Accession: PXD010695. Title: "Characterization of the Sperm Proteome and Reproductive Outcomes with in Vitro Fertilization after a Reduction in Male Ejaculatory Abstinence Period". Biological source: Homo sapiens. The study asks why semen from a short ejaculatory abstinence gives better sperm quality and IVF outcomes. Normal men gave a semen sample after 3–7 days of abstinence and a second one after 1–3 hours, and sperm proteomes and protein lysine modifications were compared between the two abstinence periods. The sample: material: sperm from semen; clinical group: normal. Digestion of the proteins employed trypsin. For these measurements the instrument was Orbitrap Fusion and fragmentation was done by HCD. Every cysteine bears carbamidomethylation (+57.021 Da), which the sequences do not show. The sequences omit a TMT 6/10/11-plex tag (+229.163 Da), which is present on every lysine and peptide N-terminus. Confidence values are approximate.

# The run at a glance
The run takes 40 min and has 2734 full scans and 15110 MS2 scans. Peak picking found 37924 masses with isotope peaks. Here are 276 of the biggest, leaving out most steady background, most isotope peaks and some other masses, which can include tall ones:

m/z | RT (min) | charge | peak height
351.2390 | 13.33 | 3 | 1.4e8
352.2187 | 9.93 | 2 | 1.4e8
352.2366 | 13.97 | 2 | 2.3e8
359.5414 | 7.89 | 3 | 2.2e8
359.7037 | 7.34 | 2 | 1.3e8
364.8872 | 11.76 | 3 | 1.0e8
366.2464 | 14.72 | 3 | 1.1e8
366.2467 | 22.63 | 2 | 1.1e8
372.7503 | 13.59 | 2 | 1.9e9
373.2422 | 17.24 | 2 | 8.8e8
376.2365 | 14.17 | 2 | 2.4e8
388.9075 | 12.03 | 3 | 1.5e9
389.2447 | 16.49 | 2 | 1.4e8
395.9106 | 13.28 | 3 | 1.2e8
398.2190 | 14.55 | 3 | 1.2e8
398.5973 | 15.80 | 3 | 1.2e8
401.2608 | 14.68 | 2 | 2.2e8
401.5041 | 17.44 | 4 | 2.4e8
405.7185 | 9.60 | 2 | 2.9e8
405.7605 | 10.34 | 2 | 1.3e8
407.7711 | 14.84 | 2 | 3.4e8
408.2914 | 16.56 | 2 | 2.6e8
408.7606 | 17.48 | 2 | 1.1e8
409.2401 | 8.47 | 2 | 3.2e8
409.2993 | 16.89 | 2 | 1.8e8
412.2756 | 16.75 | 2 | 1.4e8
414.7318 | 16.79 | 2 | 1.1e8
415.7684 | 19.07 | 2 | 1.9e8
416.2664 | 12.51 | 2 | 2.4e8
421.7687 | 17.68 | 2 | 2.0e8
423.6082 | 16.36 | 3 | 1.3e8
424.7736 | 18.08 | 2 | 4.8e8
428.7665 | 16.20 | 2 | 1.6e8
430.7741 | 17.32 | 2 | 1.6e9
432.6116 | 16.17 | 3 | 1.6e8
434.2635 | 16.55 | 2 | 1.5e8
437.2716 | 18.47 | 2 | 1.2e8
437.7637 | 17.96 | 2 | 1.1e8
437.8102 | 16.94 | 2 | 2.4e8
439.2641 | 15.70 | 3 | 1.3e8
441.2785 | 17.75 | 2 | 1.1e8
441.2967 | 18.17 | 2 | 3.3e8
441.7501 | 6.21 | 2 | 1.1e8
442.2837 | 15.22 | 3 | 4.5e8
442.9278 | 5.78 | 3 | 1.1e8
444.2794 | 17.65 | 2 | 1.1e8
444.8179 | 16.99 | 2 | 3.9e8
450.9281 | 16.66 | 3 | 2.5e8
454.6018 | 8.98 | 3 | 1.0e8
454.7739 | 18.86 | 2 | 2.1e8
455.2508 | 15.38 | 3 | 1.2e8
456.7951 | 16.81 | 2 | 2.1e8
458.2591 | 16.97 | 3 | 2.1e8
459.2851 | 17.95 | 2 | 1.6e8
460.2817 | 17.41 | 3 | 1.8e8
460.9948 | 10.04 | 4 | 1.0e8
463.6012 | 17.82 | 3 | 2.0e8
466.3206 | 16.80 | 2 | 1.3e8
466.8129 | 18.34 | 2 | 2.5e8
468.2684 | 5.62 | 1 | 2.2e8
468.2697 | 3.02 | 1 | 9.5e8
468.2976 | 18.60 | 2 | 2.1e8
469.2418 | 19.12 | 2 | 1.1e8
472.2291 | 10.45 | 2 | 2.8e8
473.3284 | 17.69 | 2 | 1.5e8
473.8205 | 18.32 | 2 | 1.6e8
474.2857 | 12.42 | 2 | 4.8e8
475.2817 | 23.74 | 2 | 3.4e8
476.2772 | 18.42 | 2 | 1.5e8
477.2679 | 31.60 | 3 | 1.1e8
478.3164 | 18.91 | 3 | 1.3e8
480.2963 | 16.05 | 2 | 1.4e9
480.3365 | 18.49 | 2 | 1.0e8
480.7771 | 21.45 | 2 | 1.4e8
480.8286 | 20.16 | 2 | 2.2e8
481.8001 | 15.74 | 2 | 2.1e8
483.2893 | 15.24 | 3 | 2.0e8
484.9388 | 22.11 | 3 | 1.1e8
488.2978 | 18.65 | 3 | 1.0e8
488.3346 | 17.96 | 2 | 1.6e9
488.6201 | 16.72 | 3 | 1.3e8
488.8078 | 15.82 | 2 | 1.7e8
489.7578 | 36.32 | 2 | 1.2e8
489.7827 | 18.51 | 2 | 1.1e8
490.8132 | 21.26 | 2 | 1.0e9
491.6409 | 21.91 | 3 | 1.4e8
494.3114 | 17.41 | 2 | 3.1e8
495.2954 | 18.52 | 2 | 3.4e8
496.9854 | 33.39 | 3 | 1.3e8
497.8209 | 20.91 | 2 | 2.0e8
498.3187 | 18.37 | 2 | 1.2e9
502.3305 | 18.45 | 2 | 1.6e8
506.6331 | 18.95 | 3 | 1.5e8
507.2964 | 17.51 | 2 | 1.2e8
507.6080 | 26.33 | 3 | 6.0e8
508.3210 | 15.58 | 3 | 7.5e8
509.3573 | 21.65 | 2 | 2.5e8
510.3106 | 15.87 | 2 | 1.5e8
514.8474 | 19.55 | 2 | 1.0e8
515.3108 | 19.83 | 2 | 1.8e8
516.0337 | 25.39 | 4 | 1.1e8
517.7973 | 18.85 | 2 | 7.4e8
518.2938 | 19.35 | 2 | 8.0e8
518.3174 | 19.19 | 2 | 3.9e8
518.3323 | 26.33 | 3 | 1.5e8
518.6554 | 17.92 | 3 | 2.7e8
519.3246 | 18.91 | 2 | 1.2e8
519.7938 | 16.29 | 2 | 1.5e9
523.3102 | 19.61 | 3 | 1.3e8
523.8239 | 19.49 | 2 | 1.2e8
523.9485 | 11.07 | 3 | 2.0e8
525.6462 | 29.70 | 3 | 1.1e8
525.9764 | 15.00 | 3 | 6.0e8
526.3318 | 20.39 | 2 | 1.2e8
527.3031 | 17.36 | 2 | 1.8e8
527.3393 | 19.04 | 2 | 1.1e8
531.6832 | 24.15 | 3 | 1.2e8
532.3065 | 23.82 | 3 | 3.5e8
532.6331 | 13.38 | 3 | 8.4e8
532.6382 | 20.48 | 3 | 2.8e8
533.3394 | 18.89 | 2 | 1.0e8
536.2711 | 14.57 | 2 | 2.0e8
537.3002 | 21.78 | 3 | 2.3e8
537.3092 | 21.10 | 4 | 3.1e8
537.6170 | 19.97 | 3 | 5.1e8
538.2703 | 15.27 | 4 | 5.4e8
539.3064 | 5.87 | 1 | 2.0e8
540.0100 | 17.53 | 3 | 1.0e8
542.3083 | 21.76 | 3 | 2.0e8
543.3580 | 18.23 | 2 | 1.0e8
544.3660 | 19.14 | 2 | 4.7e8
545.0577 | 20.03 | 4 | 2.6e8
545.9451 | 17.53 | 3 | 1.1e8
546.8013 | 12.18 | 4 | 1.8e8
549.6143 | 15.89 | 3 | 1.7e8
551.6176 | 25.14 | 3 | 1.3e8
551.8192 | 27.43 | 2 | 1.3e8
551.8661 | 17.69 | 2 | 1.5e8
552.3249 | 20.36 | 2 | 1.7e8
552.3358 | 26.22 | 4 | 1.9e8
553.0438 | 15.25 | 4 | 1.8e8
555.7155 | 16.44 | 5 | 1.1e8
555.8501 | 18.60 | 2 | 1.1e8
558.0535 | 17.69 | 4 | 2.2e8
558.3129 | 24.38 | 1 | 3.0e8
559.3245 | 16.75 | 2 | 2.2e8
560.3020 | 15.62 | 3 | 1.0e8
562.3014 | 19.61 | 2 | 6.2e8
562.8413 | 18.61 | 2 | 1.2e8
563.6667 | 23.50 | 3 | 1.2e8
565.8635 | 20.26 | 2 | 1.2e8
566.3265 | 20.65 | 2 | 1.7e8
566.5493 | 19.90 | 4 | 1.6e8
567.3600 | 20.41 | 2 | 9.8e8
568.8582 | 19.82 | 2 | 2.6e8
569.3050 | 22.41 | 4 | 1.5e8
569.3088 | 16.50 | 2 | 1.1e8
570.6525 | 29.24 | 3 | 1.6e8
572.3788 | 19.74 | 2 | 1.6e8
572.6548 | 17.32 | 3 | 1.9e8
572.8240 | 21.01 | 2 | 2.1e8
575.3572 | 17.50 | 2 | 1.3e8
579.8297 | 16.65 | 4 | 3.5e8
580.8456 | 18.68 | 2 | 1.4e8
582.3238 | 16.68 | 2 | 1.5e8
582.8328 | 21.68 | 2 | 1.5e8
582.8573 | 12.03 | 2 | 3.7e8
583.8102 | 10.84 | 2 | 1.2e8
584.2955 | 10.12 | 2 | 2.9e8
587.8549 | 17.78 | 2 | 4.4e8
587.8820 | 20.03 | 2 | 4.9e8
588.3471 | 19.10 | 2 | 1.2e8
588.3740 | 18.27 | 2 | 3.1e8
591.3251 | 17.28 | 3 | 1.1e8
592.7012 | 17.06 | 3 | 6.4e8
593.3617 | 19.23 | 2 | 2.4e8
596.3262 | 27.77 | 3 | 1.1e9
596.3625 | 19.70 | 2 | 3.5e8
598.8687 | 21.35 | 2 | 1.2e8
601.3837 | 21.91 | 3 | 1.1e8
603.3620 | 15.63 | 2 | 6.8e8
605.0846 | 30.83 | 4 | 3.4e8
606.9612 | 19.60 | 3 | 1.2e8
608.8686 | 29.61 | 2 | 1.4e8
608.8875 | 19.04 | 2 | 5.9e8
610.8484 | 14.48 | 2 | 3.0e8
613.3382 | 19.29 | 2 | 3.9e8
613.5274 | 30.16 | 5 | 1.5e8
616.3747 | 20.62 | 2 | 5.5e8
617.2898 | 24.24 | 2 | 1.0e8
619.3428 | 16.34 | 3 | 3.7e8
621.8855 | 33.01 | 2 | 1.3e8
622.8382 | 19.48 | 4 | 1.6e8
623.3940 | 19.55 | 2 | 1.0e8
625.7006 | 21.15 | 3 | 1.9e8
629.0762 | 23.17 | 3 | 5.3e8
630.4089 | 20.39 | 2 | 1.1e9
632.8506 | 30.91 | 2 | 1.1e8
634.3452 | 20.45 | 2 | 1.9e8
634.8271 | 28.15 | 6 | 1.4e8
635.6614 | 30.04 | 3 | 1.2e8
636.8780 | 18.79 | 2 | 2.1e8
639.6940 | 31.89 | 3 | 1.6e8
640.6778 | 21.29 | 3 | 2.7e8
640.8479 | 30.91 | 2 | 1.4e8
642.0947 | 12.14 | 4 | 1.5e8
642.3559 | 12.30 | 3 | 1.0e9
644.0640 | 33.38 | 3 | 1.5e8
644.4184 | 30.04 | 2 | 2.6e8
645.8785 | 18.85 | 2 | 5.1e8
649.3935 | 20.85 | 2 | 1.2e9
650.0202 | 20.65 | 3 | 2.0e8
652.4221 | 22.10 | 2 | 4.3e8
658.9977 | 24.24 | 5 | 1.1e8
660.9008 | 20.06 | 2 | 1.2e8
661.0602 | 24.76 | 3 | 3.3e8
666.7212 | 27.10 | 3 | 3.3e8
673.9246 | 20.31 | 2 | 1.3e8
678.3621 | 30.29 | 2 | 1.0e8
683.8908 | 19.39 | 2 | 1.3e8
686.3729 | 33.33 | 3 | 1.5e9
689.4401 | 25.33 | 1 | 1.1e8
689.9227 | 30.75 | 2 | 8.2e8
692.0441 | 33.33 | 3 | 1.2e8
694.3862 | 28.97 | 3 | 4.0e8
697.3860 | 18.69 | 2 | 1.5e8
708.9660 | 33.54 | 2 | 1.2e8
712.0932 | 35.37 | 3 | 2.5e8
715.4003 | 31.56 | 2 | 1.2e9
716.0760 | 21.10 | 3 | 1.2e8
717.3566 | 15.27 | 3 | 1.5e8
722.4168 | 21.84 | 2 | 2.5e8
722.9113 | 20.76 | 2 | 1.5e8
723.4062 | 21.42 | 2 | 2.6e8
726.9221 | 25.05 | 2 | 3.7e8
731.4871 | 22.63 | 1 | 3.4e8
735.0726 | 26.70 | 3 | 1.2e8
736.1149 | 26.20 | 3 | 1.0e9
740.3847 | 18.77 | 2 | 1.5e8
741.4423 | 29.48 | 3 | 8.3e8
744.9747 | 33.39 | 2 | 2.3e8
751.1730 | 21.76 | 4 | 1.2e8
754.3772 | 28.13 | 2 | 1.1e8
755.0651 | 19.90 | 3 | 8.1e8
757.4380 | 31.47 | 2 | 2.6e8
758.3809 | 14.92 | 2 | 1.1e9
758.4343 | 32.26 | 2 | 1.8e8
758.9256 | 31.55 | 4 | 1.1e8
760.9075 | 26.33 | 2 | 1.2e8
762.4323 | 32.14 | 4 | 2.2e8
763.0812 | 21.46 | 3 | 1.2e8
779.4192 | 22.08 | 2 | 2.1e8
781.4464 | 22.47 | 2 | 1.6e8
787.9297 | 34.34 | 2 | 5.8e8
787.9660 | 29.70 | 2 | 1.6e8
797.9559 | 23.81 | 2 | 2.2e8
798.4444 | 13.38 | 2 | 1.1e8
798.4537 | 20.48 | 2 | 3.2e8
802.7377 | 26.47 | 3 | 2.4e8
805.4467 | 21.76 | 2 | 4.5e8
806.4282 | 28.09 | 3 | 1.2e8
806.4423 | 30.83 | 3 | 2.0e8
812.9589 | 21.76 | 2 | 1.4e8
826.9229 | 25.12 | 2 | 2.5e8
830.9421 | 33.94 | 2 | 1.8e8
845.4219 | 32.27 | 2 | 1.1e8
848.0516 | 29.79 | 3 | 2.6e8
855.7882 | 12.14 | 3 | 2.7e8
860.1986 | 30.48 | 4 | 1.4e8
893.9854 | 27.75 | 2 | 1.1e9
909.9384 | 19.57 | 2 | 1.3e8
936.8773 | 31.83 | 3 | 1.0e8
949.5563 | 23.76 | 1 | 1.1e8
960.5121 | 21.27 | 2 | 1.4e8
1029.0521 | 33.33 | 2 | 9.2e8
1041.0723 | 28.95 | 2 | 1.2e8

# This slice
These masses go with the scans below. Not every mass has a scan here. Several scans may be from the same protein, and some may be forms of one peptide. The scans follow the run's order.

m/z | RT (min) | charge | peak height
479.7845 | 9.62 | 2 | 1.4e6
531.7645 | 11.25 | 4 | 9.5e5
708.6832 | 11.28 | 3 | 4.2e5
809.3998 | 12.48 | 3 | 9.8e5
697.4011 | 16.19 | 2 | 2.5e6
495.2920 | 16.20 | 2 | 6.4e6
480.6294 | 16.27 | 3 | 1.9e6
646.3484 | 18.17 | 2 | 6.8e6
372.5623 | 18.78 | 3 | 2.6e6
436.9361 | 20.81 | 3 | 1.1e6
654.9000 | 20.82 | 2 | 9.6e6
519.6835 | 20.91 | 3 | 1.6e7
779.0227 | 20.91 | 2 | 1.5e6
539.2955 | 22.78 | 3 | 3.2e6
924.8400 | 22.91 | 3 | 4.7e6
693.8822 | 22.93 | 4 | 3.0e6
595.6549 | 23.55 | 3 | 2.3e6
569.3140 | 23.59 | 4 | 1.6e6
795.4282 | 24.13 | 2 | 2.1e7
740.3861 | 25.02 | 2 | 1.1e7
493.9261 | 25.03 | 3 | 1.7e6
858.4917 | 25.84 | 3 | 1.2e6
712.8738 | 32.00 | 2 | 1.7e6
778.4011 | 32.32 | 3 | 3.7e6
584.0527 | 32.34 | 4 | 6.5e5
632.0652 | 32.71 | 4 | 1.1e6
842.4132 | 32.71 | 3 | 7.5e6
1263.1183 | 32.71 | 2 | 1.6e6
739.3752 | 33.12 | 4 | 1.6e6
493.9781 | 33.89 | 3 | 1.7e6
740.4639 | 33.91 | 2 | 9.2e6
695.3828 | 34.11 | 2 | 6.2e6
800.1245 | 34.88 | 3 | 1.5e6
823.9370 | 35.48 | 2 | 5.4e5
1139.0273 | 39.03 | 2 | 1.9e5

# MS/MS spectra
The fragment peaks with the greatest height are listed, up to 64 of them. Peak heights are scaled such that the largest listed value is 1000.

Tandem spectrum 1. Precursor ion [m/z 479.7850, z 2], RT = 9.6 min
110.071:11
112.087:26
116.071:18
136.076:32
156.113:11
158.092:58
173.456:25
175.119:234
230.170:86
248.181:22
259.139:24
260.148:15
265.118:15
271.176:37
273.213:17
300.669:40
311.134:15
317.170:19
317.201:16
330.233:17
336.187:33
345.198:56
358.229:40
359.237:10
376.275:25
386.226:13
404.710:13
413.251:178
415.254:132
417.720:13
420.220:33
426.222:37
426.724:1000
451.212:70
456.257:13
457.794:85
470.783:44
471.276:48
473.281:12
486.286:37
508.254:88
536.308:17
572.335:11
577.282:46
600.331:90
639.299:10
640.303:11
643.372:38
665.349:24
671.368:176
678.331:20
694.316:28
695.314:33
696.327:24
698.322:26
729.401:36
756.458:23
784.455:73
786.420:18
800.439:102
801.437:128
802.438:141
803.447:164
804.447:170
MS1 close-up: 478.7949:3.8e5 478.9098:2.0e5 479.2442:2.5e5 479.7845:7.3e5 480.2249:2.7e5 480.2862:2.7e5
Proposed sequence: AQGGGALR
Match confidence: 85%
Alternative assignments: none of these [15%]
From: Brain-specific serine protease 4 (PRSS22, Q9GZN4)
Ion assignments:
* 175.119 = y1
* 671.368 = b6
* 600.331 = b5
* 230.170 = tag ion
* 784.455 = b7
* 158.092 = y1-NH3
* 471.276 = parent-NH3^2
* 470.783 = parent-H2O^2
* 643.372 = a6
* 486.286 = b3
* 271.176 = y2-NH3
* 112.087 = Imm-R-NH3
* 756.458 = a7
* 273.213 = a1
* 456.257 = y5-NH3
* 473.281 = y5
* 572.335 = a5
* 359.237 = y3

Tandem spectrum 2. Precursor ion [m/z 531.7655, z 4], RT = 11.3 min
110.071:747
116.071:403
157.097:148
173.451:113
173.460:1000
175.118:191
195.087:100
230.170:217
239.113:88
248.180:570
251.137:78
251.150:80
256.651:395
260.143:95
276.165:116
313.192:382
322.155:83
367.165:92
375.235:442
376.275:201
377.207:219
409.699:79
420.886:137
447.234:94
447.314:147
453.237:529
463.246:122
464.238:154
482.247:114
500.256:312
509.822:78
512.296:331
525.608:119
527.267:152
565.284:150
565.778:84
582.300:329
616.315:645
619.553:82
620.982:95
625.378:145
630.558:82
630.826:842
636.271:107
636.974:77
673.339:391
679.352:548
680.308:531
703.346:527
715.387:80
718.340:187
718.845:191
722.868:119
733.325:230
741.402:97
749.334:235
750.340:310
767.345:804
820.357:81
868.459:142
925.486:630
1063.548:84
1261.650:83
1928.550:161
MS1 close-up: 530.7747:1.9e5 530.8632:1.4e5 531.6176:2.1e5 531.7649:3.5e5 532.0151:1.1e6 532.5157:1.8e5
Proposed sequence: M[+15.9949]STDSPPTHGQDIHVTR
Match confidence: 99%
Alternative assignments: none close
From: Spermatogenesis-associated protein 19, mitochondrial (SPATA19, Q7Z5L4)
Ion assignments:
* 630.826 = y11^2
* 767.345 = b5
* 110.071 = Imm-H
* 616.315 = b4-CH4SO
* 925.486 = y8
* 679.352 = y12^2
* 680.308 = b4
* 453.237 = y12^3
* 703.346 = b5-CH4SO
* 375.235 = y3
* 256.651 = y4^2
* 313.192 = y5^2
* 512.296 = y4
* 582.300 = y10^2
* 750.340 = b12^2
* 749.334 = b5-H2O
* 377.207 = b1
* 230.170 = tag ion
* 175.118 = y1
* 464.238 = b2
* 527.267 = parent-H2O^4
* 565.284 = b3
* 625.378 = y5
* 868.459 = y7
* 420.886 = y11^3
* 463.246 = y8^2
* 722.868 = y13^2
* 276.165 = y2
* 482.247 = y13^3
* 636.271 = internal-PTHGQD
* 195.087 = internal-HG
* 239.113 = internal-TH
* 251.150 = internal-IH

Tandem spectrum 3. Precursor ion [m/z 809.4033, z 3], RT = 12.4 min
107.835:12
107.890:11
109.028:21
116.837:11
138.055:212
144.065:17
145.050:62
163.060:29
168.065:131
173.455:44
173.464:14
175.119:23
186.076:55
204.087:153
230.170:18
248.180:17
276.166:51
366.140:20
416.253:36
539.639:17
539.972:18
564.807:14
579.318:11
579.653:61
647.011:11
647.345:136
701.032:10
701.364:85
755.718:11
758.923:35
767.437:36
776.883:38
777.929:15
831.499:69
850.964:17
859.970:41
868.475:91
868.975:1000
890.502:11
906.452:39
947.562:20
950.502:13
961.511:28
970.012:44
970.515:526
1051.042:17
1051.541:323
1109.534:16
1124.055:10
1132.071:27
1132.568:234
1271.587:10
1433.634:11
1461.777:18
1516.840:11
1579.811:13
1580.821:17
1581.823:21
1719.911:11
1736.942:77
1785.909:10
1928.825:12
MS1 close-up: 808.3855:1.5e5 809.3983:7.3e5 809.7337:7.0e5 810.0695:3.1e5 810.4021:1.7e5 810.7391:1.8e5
Proposed sequence: KEDALN[+892.3172]ETR
Match confidence: 90%
Alternative assignments: none close
From: Clusterin (CLU, P10909)
Ion assignments:
* 868.975 = Y1^2
* 970.515 = Y2^2
* 1051.541 = Y3^2
* 1132.568 = Y4^2
* 138.055 = HexNAc fragment oxonium
* 204.087 = HexNAc oxonium
* 647.345 = Y2^3
* 168.065 = HexNAc-2H2O oxonium
* 701.364 = Y3^3
* 1736.942 = Y1
* 831.499 = b3
* 579.653 = Y1^3
* 186.076 = HexNAc-H2O oxonium
* 276.166 = y2
* 767.437 = Y0^2
* 416.253 = b3^2
* 175.119 = y1
* 366.140 = HexHexNAc oxonium
* 230.170 = tag ion
* 144.065 = HexNAc fragment oxonium

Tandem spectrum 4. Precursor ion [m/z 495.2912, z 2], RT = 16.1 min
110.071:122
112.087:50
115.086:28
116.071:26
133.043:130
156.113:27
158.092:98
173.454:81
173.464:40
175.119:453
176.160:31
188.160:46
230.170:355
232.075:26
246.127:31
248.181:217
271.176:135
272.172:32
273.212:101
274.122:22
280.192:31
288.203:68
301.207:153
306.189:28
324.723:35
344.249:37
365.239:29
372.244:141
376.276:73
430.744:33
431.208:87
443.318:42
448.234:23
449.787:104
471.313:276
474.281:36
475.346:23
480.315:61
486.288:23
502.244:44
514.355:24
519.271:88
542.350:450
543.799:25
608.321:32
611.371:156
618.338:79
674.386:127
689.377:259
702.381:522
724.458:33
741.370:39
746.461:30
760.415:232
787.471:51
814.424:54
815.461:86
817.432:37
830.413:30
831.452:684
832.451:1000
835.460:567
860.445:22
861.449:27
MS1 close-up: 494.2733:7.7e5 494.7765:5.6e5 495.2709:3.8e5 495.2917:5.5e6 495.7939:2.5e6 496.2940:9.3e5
Proposed sequence: AAVACLR
Match confidence: 99%
Alternative assignments: none close
From: HEAT repeat-containing protein 5B (HEATR5B, Q9P2D3)
Ion assignments:
* 702.381 = b5
* 175.119 = y1
* 542.350 = b4
* 230.170 = tag ion
* 471.313 = b3
* 689.377 = y6
* 301.207 = b1
* 372.244 = b2
* 271.176 = y2-NH3
* 133.043 = Imm-C(cam)
* 674.386 = a5
* 273.212 = a1
* 158.092 = y1-NH3
* 519.271 = y4
* 431.208 = y3-NH3
* 815.461 = b6
* 618.338 = y5
* 288.203 = y2
* 787.471 = a6
* 112.087 = Imm-R-NH3
* 502.244 = y4-NH3
* 443.318 = a3
* 344.249 = a2
* 514.355 = a4
* 486.288 = parent-H2O^2
* 448.234 = y3

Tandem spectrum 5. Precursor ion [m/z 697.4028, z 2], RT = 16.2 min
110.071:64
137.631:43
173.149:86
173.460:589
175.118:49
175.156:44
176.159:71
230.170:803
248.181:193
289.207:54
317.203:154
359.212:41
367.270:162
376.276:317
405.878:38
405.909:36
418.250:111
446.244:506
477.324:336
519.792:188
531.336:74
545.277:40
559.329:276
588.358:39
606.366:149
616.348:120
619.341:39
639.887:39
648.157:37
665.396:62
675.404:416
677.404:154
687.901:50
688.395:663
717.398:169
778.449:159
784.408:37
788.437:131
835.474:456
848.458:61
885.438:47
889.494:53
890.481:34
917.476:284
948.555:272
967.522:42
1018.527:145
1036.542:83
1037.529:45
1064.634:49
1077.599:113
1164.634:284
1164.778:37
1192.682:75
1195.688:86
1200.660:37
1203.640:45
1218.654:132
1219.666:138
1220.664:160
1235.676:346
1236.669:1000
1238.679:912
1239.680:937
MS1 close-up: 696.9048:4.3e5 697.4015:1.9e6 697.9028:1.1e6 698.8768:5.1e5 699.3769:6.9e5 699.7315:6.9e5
Proposed sequence: SELGTAETK
Match confidence: 99%
Alternative assignments: none close
From: Spermatogenesis-associated protein 7 (SPATA7, Q9P0W8)
Ion assignments:
* 230.170 = tag ion
* 688.395 = parent-H2O^2
* 446.244 = b2
* 835.474 = y6
* 477.324 = y2
* 376.276 = y1
* 917.476 = b7
* 559.329 = b3
* 948.555 = y7
* 717.398 = b5
* 778.449 = y5
* 677.404 = y4
* 317.203 = b1
* 606.366 = y3
* 1018.527 = b8
* 788.437 = b6
* 616.348 = b4
* 1077.599 = y8
* 418.250 = a2
* 531.336 = a3
* 289.207 = a1
* 588.358 = y3-H2O

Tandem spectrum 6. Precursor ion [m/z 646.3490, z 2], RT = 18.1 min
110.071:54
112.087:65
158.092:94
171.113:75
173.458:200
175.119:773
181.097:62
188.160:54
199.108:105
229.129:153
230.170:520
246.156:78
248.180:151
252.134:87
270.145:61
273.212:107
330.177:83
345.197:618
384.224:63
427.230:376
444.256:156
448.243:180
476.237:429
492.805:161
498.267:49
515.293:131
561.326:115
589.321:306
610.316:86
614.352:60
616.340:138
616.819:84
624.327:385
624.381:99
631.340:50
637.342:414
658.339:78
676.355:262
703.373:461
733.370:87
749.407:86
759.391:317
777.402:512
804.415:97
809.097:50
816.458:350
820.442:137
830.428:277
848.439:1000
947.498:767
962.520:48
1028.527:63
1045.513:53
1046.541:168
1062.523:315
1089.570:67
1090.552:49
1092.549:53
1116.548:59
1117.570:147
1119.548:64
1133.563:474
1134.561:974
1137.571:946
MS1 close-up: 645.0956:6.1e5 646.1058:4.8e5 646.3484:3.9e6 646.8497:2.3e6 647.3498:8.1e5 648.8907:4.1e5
Proposed sequence: DMLSTAPTAR
Match confidence: 99%
Alternative assignments: none close
From: Cilia- and flagella-associated protein 57 (CFAP57, Q96MR6)
Ion assignments:
* 848.439 = b6
* 175.119 = y1
* 947.498 = y9
* 345.197 = b1
* 230.170 = tag ion
* 777.402 = b5
* 703.373 = y7
* 476.237 = b2
* 637.342 = parent-H2O^2
* 427.230 = y4-NH3
* 816.458 = y8
* 759.391 = b5-H2O
* 589.321 = b3
* 830.428 = b6-H2O
* 676.355 = b4
* 448.243 = a2
* 1046.541 = b8
* 444.256 = y4
* 229.129 = y2-NH3
* 1117.570 = b9
* 616.340 = y6
* 820.442 = a6
* 515.293 = y5
* 561.326 = a3
* 199.108 = internal-PT
* 158.092 = y1-NH3
* 252.134 = internal-TAP-H2O
* 749.407 = a5
* 330.177 = y3-NH3
* 658.339 = b4-H2O
* 246.156 = y2
* 171.113 = internal-PT-CO
* 112.087 = Imm-R-NH3
* 1028.527 = b8-H2O
* 181.097 = internal-PT-H2O
* 270.145 = internal-TAP
* 498.267 = y5-NH3

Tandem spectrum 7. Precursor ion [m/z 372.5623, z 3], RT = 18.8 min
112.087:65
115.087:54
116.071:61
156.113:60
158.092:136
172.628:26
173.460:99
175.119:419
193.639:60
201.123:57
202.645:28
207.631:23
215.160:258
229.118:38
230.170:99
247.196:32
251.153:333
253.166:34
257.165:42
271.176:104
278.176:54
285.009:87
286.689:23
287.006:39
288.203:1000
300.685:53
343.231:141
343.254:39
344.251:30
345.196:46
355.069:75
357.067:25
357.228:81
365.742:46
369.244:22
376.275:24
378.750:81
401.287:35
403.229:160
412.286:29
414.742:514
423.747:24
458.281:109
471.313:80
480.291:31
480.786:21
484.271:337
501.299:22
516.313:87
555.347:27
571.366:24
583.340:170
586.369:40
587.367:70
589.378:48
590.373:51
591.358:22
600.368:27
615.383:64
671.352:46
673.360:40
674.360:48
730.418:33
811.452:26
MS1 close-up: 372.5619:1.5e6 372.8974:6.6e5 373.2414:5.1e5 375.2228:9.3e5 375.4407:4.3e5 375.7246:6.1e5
Proposed sequence: RDVLDLR
Match confidence: 99%
Alternative assignments: none close
From: Nuclear pore membrane glycoprotein 210 (NUP210, Q8TEM1)
Ion assignments:
* 288.203 = y2
* 414.742 = b5^2
* 175.119 = y1
* 484.271 = b2-NH3
* 251.153 = b2^2
* 583.340 = b3-NH3
* 403.229 = y3
* 158.092 = y1-NH3
* 271.176 = y2-NH3
* 230.170 = tag ion
* 516.313 = y4
* 357.228 = b4^2
* 112.087 = Imm-R-NH3
* 615.383 = y5
* 193.639 = b1^2
* 201.123 = internal-LD-CO
* 300.685 = b3^2
* 229.118 = internal-LD
* 600.368 = b3
* 811.452 = b5-NH3
* 501.299 = b2

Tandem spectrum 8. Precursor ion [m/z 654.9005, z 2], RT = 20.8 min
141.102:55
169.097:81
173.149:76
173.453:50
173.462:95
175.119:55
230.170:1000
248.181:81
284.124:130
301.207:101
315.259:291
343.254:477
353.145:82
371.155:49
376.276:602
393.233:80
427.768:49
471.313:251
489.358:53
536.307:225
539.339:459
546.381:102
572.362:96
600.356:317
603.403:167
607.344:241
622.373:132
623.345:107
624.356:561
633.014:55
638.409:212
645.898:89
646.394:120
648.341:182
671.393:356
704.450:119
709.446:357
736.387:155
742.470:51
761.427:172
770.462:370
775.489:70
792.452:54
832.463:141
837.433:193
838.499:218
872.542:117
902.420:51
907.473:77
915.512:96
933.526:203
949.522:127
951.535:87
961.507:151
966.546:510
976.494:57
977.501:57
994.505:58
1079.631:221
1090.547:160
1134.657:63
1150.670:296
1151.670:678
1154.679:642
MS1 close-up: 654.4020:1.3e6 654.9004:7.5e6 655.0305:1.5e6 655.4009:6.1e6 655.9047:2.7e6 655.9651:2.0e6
Proposed sequence: IQEAVYK
Match confidence: 99%
Alternative assignments: none close
From: Nuclear pore membrane glycoprotein 210 (NUP210, Q8TEM1)
Ion assignments:
* 230.170 = tag ion
* 376.276 = y1
* 966.546 = y6
* 343.254 = b1
* 539.339 = y2
* 770.462 = b5
* 709.446 = y4
* 671.393 = b4
* 600.356 = b3
* 315.259 = a1
* 471.313 = b2
* 638.409 = y3
* 933.526 = b6
* 949.522 = y6-NH3
* 646.394 = parent-NH3^2
* 572.362 = a3
* 915.512 = b6-H2O
* 645.898 = parent-H2O^2
* 742.470 = a5
Further peaks fit a co-eluting peptide: TSTELAEEPATGGIK/3 at m/z 654.70, with y2 489.358, y3 546.381, y4 603.403, b4 648.341, y5 704.450, b5 761.427, y6 775.489, b6 832.463, y7 872.542, b7 961.507, b8 1090.547

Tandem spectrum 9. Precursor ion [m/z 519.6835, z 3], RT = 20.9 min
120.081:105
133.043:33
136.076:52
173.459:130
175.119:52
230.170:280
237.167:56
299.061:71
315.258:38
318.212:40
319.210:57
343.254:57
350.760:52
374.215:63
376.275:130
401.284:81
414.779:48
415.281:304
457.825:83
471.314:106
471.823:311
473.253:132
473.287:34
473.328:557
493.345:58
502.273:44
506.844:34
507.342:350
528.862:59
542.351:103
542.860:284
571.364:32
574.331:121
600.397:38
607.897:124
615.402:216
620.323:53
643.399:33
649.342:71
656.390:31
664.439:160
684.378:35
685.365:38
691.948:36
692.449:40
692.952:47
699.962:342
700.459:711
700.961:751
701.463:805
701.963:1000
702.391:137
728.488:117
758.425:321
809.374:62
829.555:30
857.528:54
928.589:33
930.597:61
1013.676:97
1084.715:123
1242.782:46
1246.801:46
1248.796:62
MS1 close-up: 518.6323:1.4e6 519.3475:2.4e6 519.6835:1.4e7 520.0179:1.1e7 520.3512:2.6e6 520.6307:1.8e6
Proposed sequence: LKELAAPK
Match confidence: 99%
Alternative assignments: none close
From: Sperm microtubule associated protein 2 (SPMAP2, Q9P2T0)
Ion assignments:
* 473.328 = y2
* 507.342 = b5^2
* 471.823 = b4^2
* 415.281 = b3^2
* 542.860 = b6^2
* 230.170 = tag ion
* 615.402 = y4
* 376.275 = y1
* 607.897 = y7^2
* 1084.715 = b6
* 728.488 = y5
* 1013.676 = b5
* 343.254 = b1
* 237.167 = y2^2
* 857.528 = y6
* 350.760 = b2^2
* 315.258 = a1
* 829.555 = b3

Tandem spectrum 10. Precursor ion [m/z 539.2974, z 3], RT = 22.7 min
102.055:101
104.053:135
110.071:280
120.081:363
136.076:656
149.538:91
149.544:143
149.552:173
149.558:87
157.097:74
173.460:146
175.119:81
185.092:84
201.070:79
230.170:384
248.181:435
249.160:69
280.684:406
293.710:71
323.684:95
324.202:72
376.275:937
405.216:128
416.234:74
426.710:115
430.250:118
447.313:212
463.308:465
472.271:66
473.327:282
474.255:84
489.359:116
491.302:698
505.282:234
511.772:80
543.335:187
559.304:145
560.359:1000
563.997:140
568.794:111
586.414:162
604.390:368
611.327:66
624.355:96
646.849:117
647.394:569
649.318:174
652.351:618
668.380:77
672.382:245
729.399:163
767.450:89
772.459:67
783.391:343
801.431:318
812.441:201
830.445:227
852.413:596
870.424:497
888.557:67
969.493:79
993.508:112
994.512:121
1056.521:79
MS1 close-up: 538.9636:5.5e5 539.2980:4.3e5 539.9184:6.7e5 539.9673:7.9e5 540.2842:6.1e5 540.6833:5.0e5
Proposed sequence: STSFMSVSPSK
Match confidence: 99%
Alternative assignments: none close
From: DEP domain-containing mTOR-interacting protein (DEPTOR, Q8TB45)
Ion assignments:
* 560.359 = y3
* 376.275 = y1
* 652.351 = b4
* 852.413 = b6-H2O
* 647.394 = y4
* 870.424 = b6
* 463.308 = y2
* 280.684 = y3^2
* 230.170 = tag ion
* 120.081 = Imm-F
* 783.391 = b5
* 505.282 = b3
* 543.335 = y3-NH3
* 104.053 = Imm-M
* 624.355 = a4
* 185.092 = internal-SP
* 474.255 = y7-NH3^2
* 969.493 = b7
* 1056.521 = b8
* 157.097 = internal-SP-CO
* 324.202 = y4^2

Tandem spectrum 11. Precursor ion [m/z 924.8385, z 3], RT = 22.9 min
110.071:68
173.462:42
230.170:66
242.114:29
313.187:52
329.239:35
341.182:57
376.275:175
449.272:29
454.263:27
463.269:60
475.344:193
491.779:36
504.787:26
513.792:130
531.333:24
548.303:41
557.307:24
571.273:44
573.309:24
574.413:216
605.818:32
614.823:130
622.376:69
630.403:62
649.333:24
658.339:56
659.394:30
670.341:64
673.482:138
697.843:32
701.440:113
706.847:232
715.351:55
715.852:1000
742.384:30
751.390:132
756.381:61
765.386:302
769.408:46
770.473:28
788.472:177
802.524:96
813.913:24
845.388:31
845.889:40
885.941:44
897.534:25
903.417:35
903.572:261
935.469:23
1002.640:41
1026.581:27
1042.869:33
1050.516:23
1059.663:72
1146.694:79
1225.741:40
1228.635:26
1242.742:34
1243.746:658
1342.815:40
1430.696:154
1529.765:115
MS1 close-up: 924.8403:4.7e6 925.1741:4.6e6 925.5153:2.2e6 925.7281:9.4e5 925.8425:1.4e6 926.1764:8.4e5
Proposed sequence: VTTVASHTSDSDVPSGVTEVVVK
Match confidence: 99%
Alternative assignments: none close
From: Clusterin (CLU, P10909)
Ion assignments:
* 715.852 = b12^2
* 1243.746 = y10
* 765.386 = b13^2
* 903.572 = y6
* 706.847 = b12-H2O^2
* 574.413 = y3
* 475.344 = y2
* 788.472 = b6
* 376.275 = y1
* 1430.696 = b12
* 673.482 = y4
* 513.792 = b8^2
* 614.823 = b10^2
* 1529.765 = b13
* 701.440 = b5
* 802.524 = y5
* 1146.694 = y9
* 1059.663 = y8
* 622.376 = y10^2
* 110.071 = Imm-H
* 230.170 = tag ion
* 630.403 = b4
* 756.381 = b13-H2O^2
* 463.269 = b7^2
* 341.182 = internal-VPSG
* 658.339 = b11^2
* 571.273 = internal-PSGVTE
* 885.941 = b16^2
* 548.303 = b9-H2O^2
* 1002.640 = y7
* 1342.815 = y11
* 1225.741 = y10-H2O
* 329.239 = b1
* 605.818 = b10-H2O^2
* 242.114 = internal-PSG
* 1026.581 = b8
* 454.263 = b7-H2O^2
* 1228.635 = b10
* 504.787 = b8-H2O^2
* 813.913 = b14^2
* 649.333 = b11-H2O^2
* 531.333 = b3
* 557.307 = b9^2
* 1050.516 = b19^2
* 935.469 = b17^2

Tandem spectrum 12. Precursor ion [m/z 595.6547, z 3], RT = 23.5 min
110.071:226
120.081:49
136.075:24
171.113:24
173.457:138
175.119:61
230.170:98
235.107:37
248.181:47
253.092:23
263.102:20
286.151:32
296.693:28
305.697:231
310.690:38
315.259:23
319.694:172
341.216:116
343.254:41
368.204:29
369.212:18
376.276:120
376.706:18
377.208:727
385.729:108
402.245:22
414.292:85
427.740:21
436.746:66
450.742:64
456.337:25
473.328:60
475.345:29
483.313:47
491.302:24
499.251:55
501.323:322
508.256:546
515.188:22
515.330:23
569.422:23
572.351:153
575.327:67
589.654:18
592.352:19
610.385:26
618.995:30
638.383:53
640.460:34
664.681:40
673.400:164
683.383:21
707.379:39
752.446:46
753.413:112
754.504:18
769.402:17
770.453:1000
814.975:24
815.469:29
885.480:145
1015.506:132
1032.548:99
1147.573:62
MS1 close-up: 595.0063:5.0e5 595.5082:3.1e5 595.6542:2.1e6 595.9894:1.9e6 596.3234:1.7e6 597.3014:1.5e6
Proposed sequence: IASHDFDPTGLVQR
Match confidence: 99%
Alternative assignments: none close
From: Isoform 2 of Rho guanine nucleotide exchange factor 12 (ARHGEF12, Q9NZN5-2)
Ion assignments:
* 770.453 = y7
* 377.208 = b5^2
* 508.256 = b7^2
* 501.323 = b3
* 110.071 = Imm-H
* 319.694 = b4^2
* 673.400 = y6
* 572.351 = y5
* 885.480 = y8
* 1015.506 = b7
* 341.216 = internal-LVQ
* 753.413 = b5
* 385.729 = y7^2
* 1032.548 = y9
* 230.170 = tag ion
* 414.292 = b2
* 450.742 = b6^2
* 1147.573 = y10
* 175.119 = y1
* 473.328 = a3
* 499.251 = b7-H2O^2
* 638.383 = b4
* 120.081 = Imm-F
* 483.313 = b3-H2O
* 752.446 = y7-H2O
* 343.254 = b1
* 310.690 = b4-H2O^2
* 235.107 = internal-DF-CO
* 286.151 = y2-NH3
* 368.204 = b5-H2O^2
* 610.385 = a4
* 171.113 = internal-GL
* 515.330 = y4
* 253.092 = internal-HD
* 315.259 = a1
* 402.245 = y3
* 515.188 = internal-HDFD
* 263.102 = internal-DF
* 589.654 = parent-H2O^3
* 369.212 = internal-PTGL

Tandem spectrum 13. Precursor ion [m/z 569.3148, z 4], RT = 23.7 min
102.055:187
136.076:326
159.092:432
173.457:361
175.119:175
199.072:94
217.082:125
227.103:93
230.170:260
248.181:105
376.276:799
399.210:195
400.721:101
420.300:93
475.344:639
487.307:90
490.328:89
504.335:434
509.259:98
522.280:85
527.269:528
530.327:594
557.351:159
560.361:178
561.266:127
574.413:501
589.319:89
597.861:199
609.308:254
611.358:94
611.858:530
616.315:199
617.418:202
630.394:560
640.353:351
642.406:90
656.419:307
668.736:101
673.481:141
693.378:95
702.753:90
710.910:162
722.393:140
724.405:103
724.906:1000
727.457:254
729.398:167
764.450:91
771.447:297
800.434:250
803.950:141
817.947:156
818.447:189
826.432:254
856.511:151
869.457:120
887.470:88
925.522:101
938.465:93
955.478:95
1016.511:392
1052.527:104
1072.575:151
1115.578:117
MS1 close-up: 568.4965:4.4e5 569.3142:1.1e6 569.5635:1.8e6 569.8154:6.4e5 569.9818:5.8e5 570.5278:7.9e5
Proposed sequence: EITEKYPEWLQSHR
Match confidence: 99%
Alternative assignments: none close
From: Peroxisomal biogenesis factor 19 (PEX19, P40855)
Ion assignments:
* 724.906 = b8^2
* 530.327 = b5^2
* 611.858 = b6^2
* 527.269 = y4
* 159.092 = Imm-W
* 640.353 = y5
* 136.076 = Imm-Y
* 230.170 = tag ion
* 826.432 = y6
* 399.210 = y3
* 818.447 = b9^2 isotope
* 102.055 = Imm-E
* 175.119 = y1
* 817.947 = b9^2
* 1052.527 = y8
* 509.259 = y4-H2O
* 955.478 = y7

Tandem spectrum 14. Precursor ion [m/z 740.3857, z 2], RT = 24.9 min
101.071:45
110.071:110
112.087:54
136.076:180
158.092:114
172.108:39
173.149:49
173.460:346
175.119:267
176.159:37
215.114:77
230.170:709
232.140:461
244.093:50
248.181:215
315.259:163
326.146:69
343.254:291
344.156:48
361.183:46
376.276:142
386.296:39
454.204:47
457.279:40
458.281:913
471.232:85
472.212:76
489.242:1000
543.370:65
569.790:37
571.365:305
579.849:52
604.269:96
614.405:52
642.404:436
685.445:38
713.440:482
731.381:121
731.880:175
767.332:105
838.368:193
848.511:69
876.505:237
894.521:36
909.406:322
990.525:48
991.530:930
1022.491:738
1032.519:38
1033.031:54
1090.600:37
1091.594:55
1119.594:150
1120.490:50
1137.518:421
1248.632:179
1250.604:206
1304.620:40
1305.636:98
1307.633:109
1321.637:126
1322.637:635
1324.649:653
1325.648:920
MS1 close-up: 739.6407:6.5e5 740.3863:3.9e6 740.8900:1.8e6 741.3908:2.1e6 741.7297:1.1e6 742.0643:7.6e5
Proposed sequence: LDLAAYDQEGR
Match confidence: 99%
Alternative assignments: none close
From: Nuclear pore membrane glycoprotein 210 (NUP210, Q8TEM1)
Ion assignments:
* 489.242 = y4
* 991.530 = b7
* 458.281 = b2
* 1022.491 = y9
* 230.170 = tag ion
* 713.440 = b5
* 232.140 = y2
* 642.404 = b4
* 1137.518 = y10
* 909.406 = y8
* 571.365 = b3
* 343.254 = b1
* 175.119 = y1
* 876.505 = b6
* 838.368 = y7
* 136.076 = Imm-Y
* 1248.632 = b9
* 731.880 = parent-NH3^2
* 315.259 = a1
* 1119.594 = b8
* 731.381 = parent-H2O^2
* 158.092 = y1-NH3
* 767.332 = y6
* 604.269 = y5
* 471.232 = y4-H2O
* 215.114 = y2-NH3
* 472.212 = y4-NH3
* 848.511 = a6
* 543.370 = a3
* 1091.594 = a8
* 112.087 = Imm-R-NH3
* 614.405 = a4
* 1120.490 = y10-NH3
* 244.093 = internal-DQ
* 344.156 = y3-NH3
* 361.183 = y3
* 101.071 = Imm-Q
* 685.445 = a5

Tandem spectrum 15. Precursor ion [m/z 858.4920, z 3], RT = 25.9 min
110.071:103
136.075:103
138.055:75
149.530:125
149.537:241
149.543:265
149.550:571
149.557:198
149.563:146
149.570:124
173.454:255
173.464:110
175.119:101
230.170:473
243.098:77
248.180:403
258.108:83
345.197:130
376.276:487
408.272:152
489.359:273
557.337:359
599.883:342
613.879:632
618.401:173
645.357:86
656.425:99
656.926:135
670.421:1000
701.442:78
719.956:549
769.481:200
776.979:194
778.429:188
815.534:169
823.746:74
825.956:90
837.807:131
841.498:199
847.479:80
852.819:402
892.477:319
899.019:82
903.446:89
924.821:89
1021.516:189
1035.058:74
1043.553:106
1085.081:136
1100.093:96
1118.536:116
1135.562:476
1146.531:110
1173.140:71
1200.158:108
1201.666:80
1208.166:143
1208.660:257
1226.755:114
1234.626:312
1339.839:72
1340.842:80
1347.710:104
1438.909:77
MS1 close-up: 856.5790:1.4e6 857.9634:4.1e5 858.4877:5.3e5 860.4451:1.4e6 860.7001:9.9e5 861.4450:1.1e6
Proposed sequence: DLKPSNLLVNENCELK
Match confidence: 99%
Alternative assignments: none close
From: Mitogen-activated protein kinase 7 (MAPK7, Q13164)
Ion assignments:
* 670.421 = b8^2
* 613.879 = b7^2
* 719.956 = b9^2
* 376.276 = y1
* 1135.562 = y7
* 230.170 = tag ion
* 852.819 = parent-NH3^3
* 557.337 = b6^2
* 892.477 = y5
* 1234.626 = y8
* 489.359 = y2
* 841.498 = b11^2
* 776.979 = b10^2
* 1021.516 = y6
* 778.429 = y4
* 618.401 = y3
* 815.534 = b3
* 408.272 = b3^2
* 345.197 = b1
* 1118.536 = y7-NH3
* 1226.755 = b7
* 1347.710 = y9
* 1340.842 = b8 isotope
* 1438.909 = b9
* 1339.839 = b8

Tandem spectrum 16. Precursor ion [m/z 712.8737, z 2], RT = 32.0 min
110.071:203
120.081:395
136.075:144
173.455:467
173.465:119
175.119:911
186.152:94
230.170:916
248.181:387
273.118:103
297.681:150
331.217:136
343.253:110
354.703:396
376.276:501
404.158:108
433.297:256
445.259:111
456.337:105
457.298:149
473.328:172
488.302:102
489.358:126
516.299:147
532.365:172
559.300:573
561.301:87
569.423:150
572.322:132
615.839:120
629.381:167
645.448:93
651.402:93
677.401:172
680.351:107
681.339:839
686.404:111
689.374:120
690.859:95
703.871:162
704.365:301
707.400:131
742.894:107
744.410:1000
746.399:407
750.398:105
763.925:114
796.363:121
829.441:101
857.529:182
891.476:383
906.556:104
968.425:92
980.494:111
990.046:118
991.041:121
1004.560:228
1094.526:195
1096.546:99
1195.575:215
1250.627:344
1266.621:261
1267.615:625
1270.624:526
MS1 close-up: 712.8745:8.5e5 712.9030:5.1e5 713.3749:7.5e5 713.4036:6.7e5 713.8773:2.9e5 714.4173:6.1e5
Proposed sequence: TNAIDFLMDR
Match confidence: 99%
Alternative assignments: none close
From: UDP-glucose:glycoprotein glucosyltransferase 2 (UGGT2, Q9NYU1)
Ion assignments:
* 744.410 = b5
* 230.170 = tag ion
* 175.119 = y1
* 681.339 = y5
* 120.081 = Imm-F
* 891.476 = b6
* 1250.627 = b9
* 704.365 = parent-NH3^2
* 1004.560 = b7
* 1094.526 = y9
* 629.381 = b4
* 703.871 = parent-H2O^2
* 516.299 = b3
* 331.217 = b1
* 796.363 = y6
* 445.259 = b2
* 980.494 = y8
* 404.158 = y3-NH3
* 273.118 = y2-NH3
* 488.302 = a3

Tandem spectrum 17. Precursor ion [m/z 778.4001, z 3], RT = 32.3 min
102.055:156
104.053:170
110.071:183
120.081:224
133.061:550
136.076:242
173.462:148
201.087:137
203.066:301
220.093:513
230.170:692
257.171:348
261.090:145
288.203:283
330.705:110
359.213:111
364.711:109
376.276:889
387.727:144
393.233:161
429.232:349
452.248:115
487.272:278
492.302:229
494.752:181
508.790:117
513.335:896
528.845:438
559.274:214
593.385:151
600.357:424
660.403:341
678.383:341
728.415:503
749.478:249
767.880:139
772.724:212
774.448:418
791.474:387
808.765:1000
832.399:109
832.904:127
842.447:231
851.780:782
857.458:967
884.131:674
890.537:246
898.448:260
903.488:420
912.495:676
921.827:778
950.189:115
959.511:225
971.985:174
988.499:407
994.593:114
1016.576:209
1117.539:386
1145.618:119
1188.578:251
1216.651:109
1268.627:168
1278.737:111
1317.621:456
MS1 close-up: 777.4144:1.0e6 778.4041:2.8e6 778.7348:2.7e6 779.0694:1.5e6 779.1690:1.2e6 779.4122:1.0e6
Proposed sequence: EQIQEMEAELENFHK
Match confidence: 99%
Alternative assignments: none close
From: Cilia- and flagella-associated protein 57 (CFAP57, Q96MR6)
Ion assignments:
* 857.458 = b5
* 513.335 = y2
* 376.276 = y1
* 230.170 = tag ion
* 728.415 = b4
* 1317.621 = b9
* 600.357 = b3
* 903.488 = y5
* 774.448 = y4
* 988.499 = b6
* 1117.539 = b7
* 257.171 = y2^2
* 660.403 = y3
* 487.272 = b2
* 1188.578 = b8
* 120.081 = Imm-F
* 772.724 = parent-NH3^3
* 1016.576 = y6
* 110.071 = Imm-H
* 104.053 = Imm-M
* 102.055 = Imm-E
* 261.090 = internal-EM
* 387.727 = y4^2
* 201.087 = internal-EA
* 1145.618 = y7
* 508.790 = y6^2
* 452.248 = y5^2
* 359.213 = b1
* 330.705 = y3^2
* 1216.651 = y8

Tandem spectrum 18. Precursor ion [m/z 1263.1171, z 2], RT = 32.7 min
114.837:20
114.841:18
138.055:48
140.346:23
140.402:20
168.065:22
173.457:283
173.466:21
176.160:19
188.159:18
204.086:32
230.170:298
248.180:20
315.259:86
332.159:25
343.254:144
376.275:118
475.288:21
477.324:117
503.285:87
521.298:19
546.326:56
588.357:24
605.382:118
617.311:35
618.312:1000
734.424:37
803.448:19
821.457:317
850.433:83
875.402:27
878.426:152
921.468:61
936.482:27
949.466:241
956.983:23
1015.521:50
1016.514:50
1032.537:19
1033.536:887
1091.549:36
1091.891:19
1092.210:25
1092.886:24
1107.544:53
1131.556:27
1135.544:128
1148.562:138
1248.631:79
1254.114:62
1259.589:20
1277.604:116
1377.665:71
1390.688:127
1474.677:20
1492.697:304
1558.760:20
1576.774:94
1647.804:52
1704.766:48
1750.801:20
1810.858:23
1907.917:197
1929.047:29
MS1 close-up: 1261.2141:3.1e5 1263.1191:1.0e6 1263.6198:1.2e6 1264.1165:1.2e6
Proposed sequence: ICDPYAWLEDPDSEQTK
Match confidence: 99%
Alternative assignments: none close
From: Prolyl endopeptidase (PREP, P48147)
Ion assignments:
* 618.312 = b3
* 1033.536 = y7
* 821.457 = y5
* 1492.697 = b10
* 230.170 = tag ion
* 949.466 = b6
* 1907.917 = y14
* 878.426 = b5
* 343.254 = b1
* 1148.562 = y8
* 1135.544 = b7
* 1390.688 = y10
* 605.382 = y3
* 376.275 = y1
* 477.324 = y2
* 1277.604 = y9
* 1576.774 = y11
* 503.285 = b2
* 315.259 = a1
* 850.433 = a5
* 1248.631 = b8
* 1377.665 = b9
* 1254.114 = parent-H2O^2
* 921.468 = a6
* 1107.544 = a7
* 1647.804 = y12
* 1016.514 = y7-NH3
* 1015.521 = y7-H2O
* 1704.766 = b12
* 734.424 = y4
* 936.482 = y6
* 332.159 = internal-PYA
* 588.357 = y3-NH3
* 1810.858 = y13
* 475.288 = a2
* 1259.589 = y9-H2O
* 1558.760 = y11-H2O
* 1474.677 = b10-H2O
* 803.448 = y5-H2O

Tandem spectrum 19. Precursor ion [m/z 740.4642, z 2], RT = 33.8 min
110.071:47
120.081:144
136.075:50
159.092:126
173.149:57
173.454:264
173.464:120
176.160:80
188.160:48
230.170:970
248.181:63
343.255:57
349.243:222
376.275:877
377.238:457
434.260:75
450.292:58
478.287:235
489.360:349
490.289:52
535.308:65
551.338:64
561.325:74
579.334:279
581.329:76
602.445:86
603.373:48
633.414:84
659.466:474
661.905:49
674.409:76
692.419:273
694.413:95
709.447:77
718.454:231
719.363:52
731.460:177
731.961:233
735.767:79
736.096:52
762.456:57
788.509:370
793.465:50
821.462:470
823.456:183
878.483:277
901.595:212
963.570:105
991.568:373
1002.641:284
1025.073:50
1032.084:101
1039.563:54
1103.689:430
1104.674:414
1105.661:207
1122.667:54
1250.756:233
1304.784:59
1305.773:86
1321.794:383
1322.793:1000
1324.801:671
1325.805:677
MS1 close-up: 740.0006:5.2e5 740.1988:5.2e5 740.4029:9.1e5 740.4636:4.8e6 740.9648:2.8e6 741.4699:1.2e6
Proposed sequence: FTTLEGLLK
Match confidence: 99%
Alternative assignments: none close
From: Zinc finger protein ZPR1 (ZPR1, O75312)
Ion assignments:
* 230.170 = tag ion
* 376.275 = y1
* 659.466 = y4
* 821.462 = b5
* 377.238 = b1
* 1103.689 = y8
* 991.568 = b7
* 788.509 = y5
* 489.360 = y2
* 1002.641 = y7
* 579.334 = b3
* 878.483 = b6
* 692.419 = b4
* 478.287 = b2
* 731.961 = parent-H2O^2 isotope
* 349.243 = a1
* 901.595 = y6
* 731.460 = parent-H2O^2
* 120.081 = Imm-F
* 963.570 = a7
* 602.445 = y3
* 674.409 = b4-H2O
* 561.325 = b3-H2O
* 551.338 = a3
* 450.292 = a2
* 793.465 = a5

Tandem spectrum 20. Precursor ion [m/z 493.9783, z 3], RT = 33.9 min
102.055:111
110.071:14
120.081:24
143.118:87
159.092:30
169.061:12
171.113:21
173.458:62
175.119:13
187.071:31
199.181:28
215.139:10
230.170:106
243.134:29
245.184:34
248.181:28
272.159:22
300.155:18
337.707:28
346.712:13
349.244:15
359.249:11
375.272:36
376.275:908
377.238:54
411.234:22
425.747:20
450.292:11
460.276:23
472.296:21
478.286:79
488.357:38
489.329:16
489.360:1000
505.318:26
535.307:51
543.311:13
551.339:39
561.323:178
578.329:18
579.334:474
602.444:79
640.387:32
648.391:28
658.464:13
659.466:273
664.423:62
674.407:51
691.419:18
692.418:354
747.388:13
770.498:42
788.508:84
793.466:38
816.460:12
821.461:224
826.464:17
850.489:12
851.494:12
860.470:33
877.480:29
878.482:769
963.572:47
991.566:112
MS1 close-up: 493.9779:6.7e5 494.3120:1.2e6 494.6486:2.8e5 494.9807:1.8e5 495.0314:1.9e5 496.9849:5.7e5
The same neutral mass as scan 19, in a different charge state and at about the same time. The peaks in common include that scan's b5, b6, b7, y1, y2, y3, y4 and y5.
Proposed sequence: FTTLEGLLK
Match confidence: 99%
Alternative assignments: none close
From: Zinc finger protein ZPR1 (ZPR1, O75312)
Ion assignments:
* 489.360 = y2
* 376.275 = y1
* 878.482 = b6
* 579.334 = b3
* 692.418 = b4
* 659.466 = y4
* 821.461 = b5
* 561.323 = b3-H2O
* 991.566 = b7
* 102.055 = Imm-E
* 230.170 = tag ion
* 143.118 = internal-GL-CO
* 788.508 = y5
* 602.444 = y3
* 478.286 = b2
* 664.423 = a4
* 377.238 = b1
* 674.407 = b4-H2O
* 963.572 = a7
* 770.498 = y5-H2O
* 551.339 = a3
* 793.466 = a5
* 245.184 = y2^2
* 860.470 = b6-H2O
* 187.071 = internal-EG
* 243.134 = internal-LE
* 120.081 = Imm-F
* 460.276 = b2-H2O
* 171.113 = internal-GL
* 300.155 = internal-LEG
* 349.244 = a1
* 851.494 = a6 isotope
* 850.489 = a6
* 169.061 = internal-EG-H2O
* 359.249 = y1-NH3
* 450.292 = a2
* 215.139 = internal-TL

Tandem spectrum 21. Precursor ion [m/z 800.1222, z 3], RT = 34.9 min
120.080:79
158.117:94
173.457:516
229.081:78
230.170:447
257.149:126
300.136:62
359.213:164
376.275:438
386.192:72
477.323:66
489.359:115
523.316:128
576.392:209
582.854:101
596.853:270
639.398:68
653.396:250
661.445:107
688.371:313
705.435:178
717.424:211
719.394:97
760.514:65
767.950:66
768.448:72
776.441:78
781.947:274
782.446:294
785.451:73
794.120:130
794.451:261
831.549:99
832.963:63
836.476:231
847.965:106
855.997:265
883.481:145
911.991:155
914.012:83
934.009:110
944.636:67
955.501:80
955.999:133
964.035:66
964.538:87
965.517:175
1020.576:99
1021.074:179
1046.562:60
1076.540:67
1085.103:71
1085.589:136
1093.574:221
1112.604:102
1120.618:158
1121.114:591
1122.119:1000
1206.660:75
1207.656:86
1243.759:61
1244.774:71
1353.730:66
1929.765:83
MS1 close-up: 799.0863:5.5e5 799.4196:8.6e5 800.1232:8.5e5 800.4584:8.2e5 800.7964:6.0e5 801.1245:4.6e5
Proposed sequence: ELTDKFIQEMESLK
Match confidence: 99%
Alternative assignments: none close
From: Cilia- and flagella-associated protein 57 (CFAP57, Q96MR6)
Ion assignments:
* 230.170 = tag ion
* 376.275 = y1
* 688.371 = b4
* 782.446 = b9^2 isotope
* 781.947 = b9^2
* 596.853 = b6^2
* 855.997 = y10^2
* 794.451 = parent-NH3^3
* 653.396 = b7^2
* 836.476 = y5
* 1093.574 = y7
* 717.424 = b8^2
* 576.392 = y3
* 1021.074 = y13^2 isotope
* 705.435 = y4
* 965.517 = y6
* 359.213 = b1
* 911.991 = b11^2
* 955.999 = b12^2 isotope
* 794.120 = parent-H2O^3
* 523.316 = b5^2
* 489.359 = y2
* 1020.576 = y13^2
* 964.538 = y12^2 isotope
* 1207.656 = y8 isotope
* 955.501 = b12^2
* 120.080 = Imm-F
* 1206.660 = y8
* 1076.540 = y7-NH3
* 1353.730 = y9
* 964.035 = y12^2

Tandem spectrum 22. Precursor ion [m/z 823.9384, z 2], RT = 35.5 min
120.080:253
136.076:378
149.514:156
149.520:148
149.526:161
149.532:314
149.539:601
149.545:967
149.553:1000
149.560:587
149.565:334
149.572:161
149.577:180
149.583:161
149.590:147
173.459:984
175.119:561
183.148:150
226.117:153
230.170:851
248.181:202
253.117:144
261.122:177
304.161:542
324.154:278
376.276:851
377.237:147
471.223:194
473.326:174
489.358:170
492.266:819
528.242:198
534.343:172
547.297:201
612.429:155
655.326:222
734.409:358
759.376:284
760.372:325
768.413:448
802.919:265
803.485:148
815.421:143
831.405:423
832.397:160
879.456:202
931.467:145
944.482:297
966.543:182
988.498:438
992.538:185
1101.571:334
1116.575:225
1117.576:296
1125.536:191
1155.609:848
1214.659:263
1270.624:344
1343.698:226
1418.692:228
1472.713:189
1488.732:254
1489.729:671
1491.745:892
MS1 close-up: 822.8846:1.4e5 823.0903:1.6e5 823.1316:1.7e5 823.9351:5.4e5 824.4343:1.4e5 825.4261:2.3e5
Proposed sequence: FDYLYGILEER
Match confidence: 99%
Alternative assignments: none close
From: Tripartite motif-containing protein 55 (TRIM55, Q9BYV6)
Ion assignments:
* 230.170 = tag ion
* 1155.609 = y9
* 492.266 = b2
* 175.119 = y1
* 304.161 = y2
* 768.413 = b4
* 988.498 = b6
* 136.076 = Imm-Y
* 1270.624 = y10
* 1101.571 = b7
* 1214.659 = b8
* 120.080 = Imm-F
* 1343.698 = b9
* 655.326 = b3
* 879.456 = y7
* 992.538 = y8
* 377.237 = b1
* 931.467 = b5
* 815.421 = parent-NH3^2
Further peaks fit a co-eluting peptide: GEEQSAIPYFPFIPDQPFR/3 at m/z 823.09, with y4 547.297, y6 759.376, b6 831.405, b7 944.482, y9 1116.575

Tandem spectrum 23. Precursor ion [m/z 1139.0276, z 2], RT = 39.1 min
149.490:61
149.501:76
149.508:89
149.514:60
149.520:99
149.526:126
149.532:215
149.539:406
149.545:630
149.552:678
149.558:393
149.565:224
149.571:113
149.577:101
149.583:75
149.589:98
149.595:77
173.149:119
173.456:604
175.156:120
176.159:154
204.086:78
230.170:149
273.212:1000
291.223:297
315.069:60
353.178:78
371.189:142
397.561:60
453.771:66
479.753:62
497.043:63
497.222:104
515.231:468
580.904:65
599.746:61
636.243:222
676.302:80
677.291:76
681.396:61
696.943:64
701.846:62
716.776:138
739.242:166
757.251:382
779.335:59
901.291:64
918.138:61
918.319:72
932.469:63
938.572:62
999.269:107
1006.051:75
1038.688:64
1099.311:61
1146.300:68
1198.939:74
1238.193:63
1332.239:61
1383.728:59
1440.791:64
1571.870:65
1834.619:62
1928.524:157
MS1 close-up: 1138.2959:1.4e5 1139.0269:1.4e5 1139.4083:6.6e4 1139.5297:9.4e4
Proposed sequence: none found

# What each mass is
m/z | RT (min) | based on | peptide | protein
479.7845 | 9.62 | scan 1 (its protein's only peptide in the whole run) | AQGGGALR | PRSS22 (rests on one peptide)
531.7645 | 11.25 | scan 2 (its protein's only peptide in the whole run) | M[+15.9949]STDSPPTHGQDIHVTR | SPATA19 (rests on one peptide)
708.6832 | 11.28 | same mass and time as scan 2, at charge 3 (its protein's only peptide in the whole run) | M[+15.9949]STDSPPTHGQDIHVTR | SPATA19 (rests on one peptide)
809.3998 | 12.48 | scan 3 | KEDALN[+892.3172]ETR | CLU
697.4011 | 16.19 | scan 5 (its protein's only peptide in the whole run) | SELGTAETK | SPATA7 (rests on one peptide)
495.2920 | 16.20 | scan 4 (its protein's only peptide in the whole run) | AAVACLR | HEATR5B (rests on one peptide)
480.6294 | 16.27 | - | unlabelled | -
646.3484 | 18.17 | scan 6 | DMLSTAPTAR | CFAP57
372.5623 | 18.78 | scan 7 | RDVLDLR | NUP210
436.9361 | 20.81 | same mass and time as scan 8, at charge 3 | IQEAVYK | NUP210
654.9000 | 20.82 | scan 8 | IQEAVYK | NUP210
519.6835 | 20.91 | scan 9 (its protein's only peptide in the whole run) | LKELAAPK | SPMAP2 (rests on one peptide)
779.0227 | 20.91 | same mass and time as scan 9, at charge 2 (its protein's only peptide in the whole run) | LKELAAPK | SPMAP2 (rests on one peptide)
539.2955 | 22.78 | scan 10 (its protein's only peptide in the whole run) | STSFMSVSPSK | DEPTOR (rests on one peptide)
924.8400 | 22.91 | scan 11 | VTTVASHTSDSDVPSGVTEVVVK | CLU
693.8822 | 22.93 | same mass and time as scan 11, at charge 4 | VTTVASHTSDSDVPSGVTEVVVK | CLU
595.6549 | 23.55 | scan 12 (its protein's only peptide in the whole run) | IASHDFDPTGLVQR | ARHGEF12 (rests on one peptide)
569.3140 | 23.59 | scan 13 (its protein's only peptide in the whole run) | EITEKYPEWLQSHR | PEX19 (rests on one peptide)
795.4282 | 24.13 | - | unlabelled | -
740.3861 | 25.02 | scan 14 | LDLAAYDQEGR | NUP210
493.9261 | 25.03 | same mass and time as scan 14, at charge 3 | LDLAAYDQEGR | NUP210
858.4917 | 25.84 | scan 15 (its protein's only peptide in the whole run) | DLKPSNLLVNENCELK | MAPK7 (rests on one peptide)
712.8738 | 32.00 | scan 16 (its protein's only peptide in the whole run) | TNAIDFLMDR | UGGT2 (rests on one peptide)
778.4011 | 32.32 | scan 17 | EQIQEMEAELENFHK | CFAP57
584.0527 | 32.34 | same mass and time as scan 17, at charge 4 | EQIQEMEAELENFHK | CFAP57
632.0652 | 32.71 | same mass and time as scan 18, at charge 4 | ICDPYAWLEDPDSEQTK | PREP
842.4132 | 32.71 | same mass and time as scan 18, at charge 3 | ICDPYAWLEDPDSEQTK | PREP
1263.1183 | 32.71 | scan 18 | ICDPYAWLEDPDSEQTK | PREP
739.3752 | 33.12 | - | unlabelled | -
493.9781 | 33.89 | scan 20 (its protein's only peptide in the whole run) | FTTLEGLLK | ZPR1 (rests on one peptide)
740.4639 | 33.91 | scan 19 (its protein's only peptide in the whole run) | FTTLEGLLK | ZPR1 (rests on one peptide)
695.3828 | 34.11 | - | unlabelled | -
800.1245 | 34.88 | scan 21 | ELTDKFIQEMESLK | CFAP57
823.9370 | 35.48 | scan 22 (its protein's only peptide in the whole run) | FDYLYGILEER | TRIM55 (rests on one peptide)
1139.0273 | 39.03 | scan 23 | unlabelled | -

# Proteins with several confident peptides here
- Scans 3 and 11: 2 peptides of Clusterin (CLU, P10909). These scans cover residues 81-89 and 386-408 of its 449 residues.
- Scans 6, 17 and 21: 3 peptides of Cilia- and flagella-associated protein 57 (CFAP57, Q96MR6). These scans cover residues 732-745, 999-1013 and 1184-1193 of its 1250 residues.
- Scans 7, 8 and 14: 3 peptides of Nuclear pore membrane glycoprotein 210 (NUP210, Q8TEM1). These scans cover residues 222-228, 787-797 and 1217-1223 of its 1887 residues.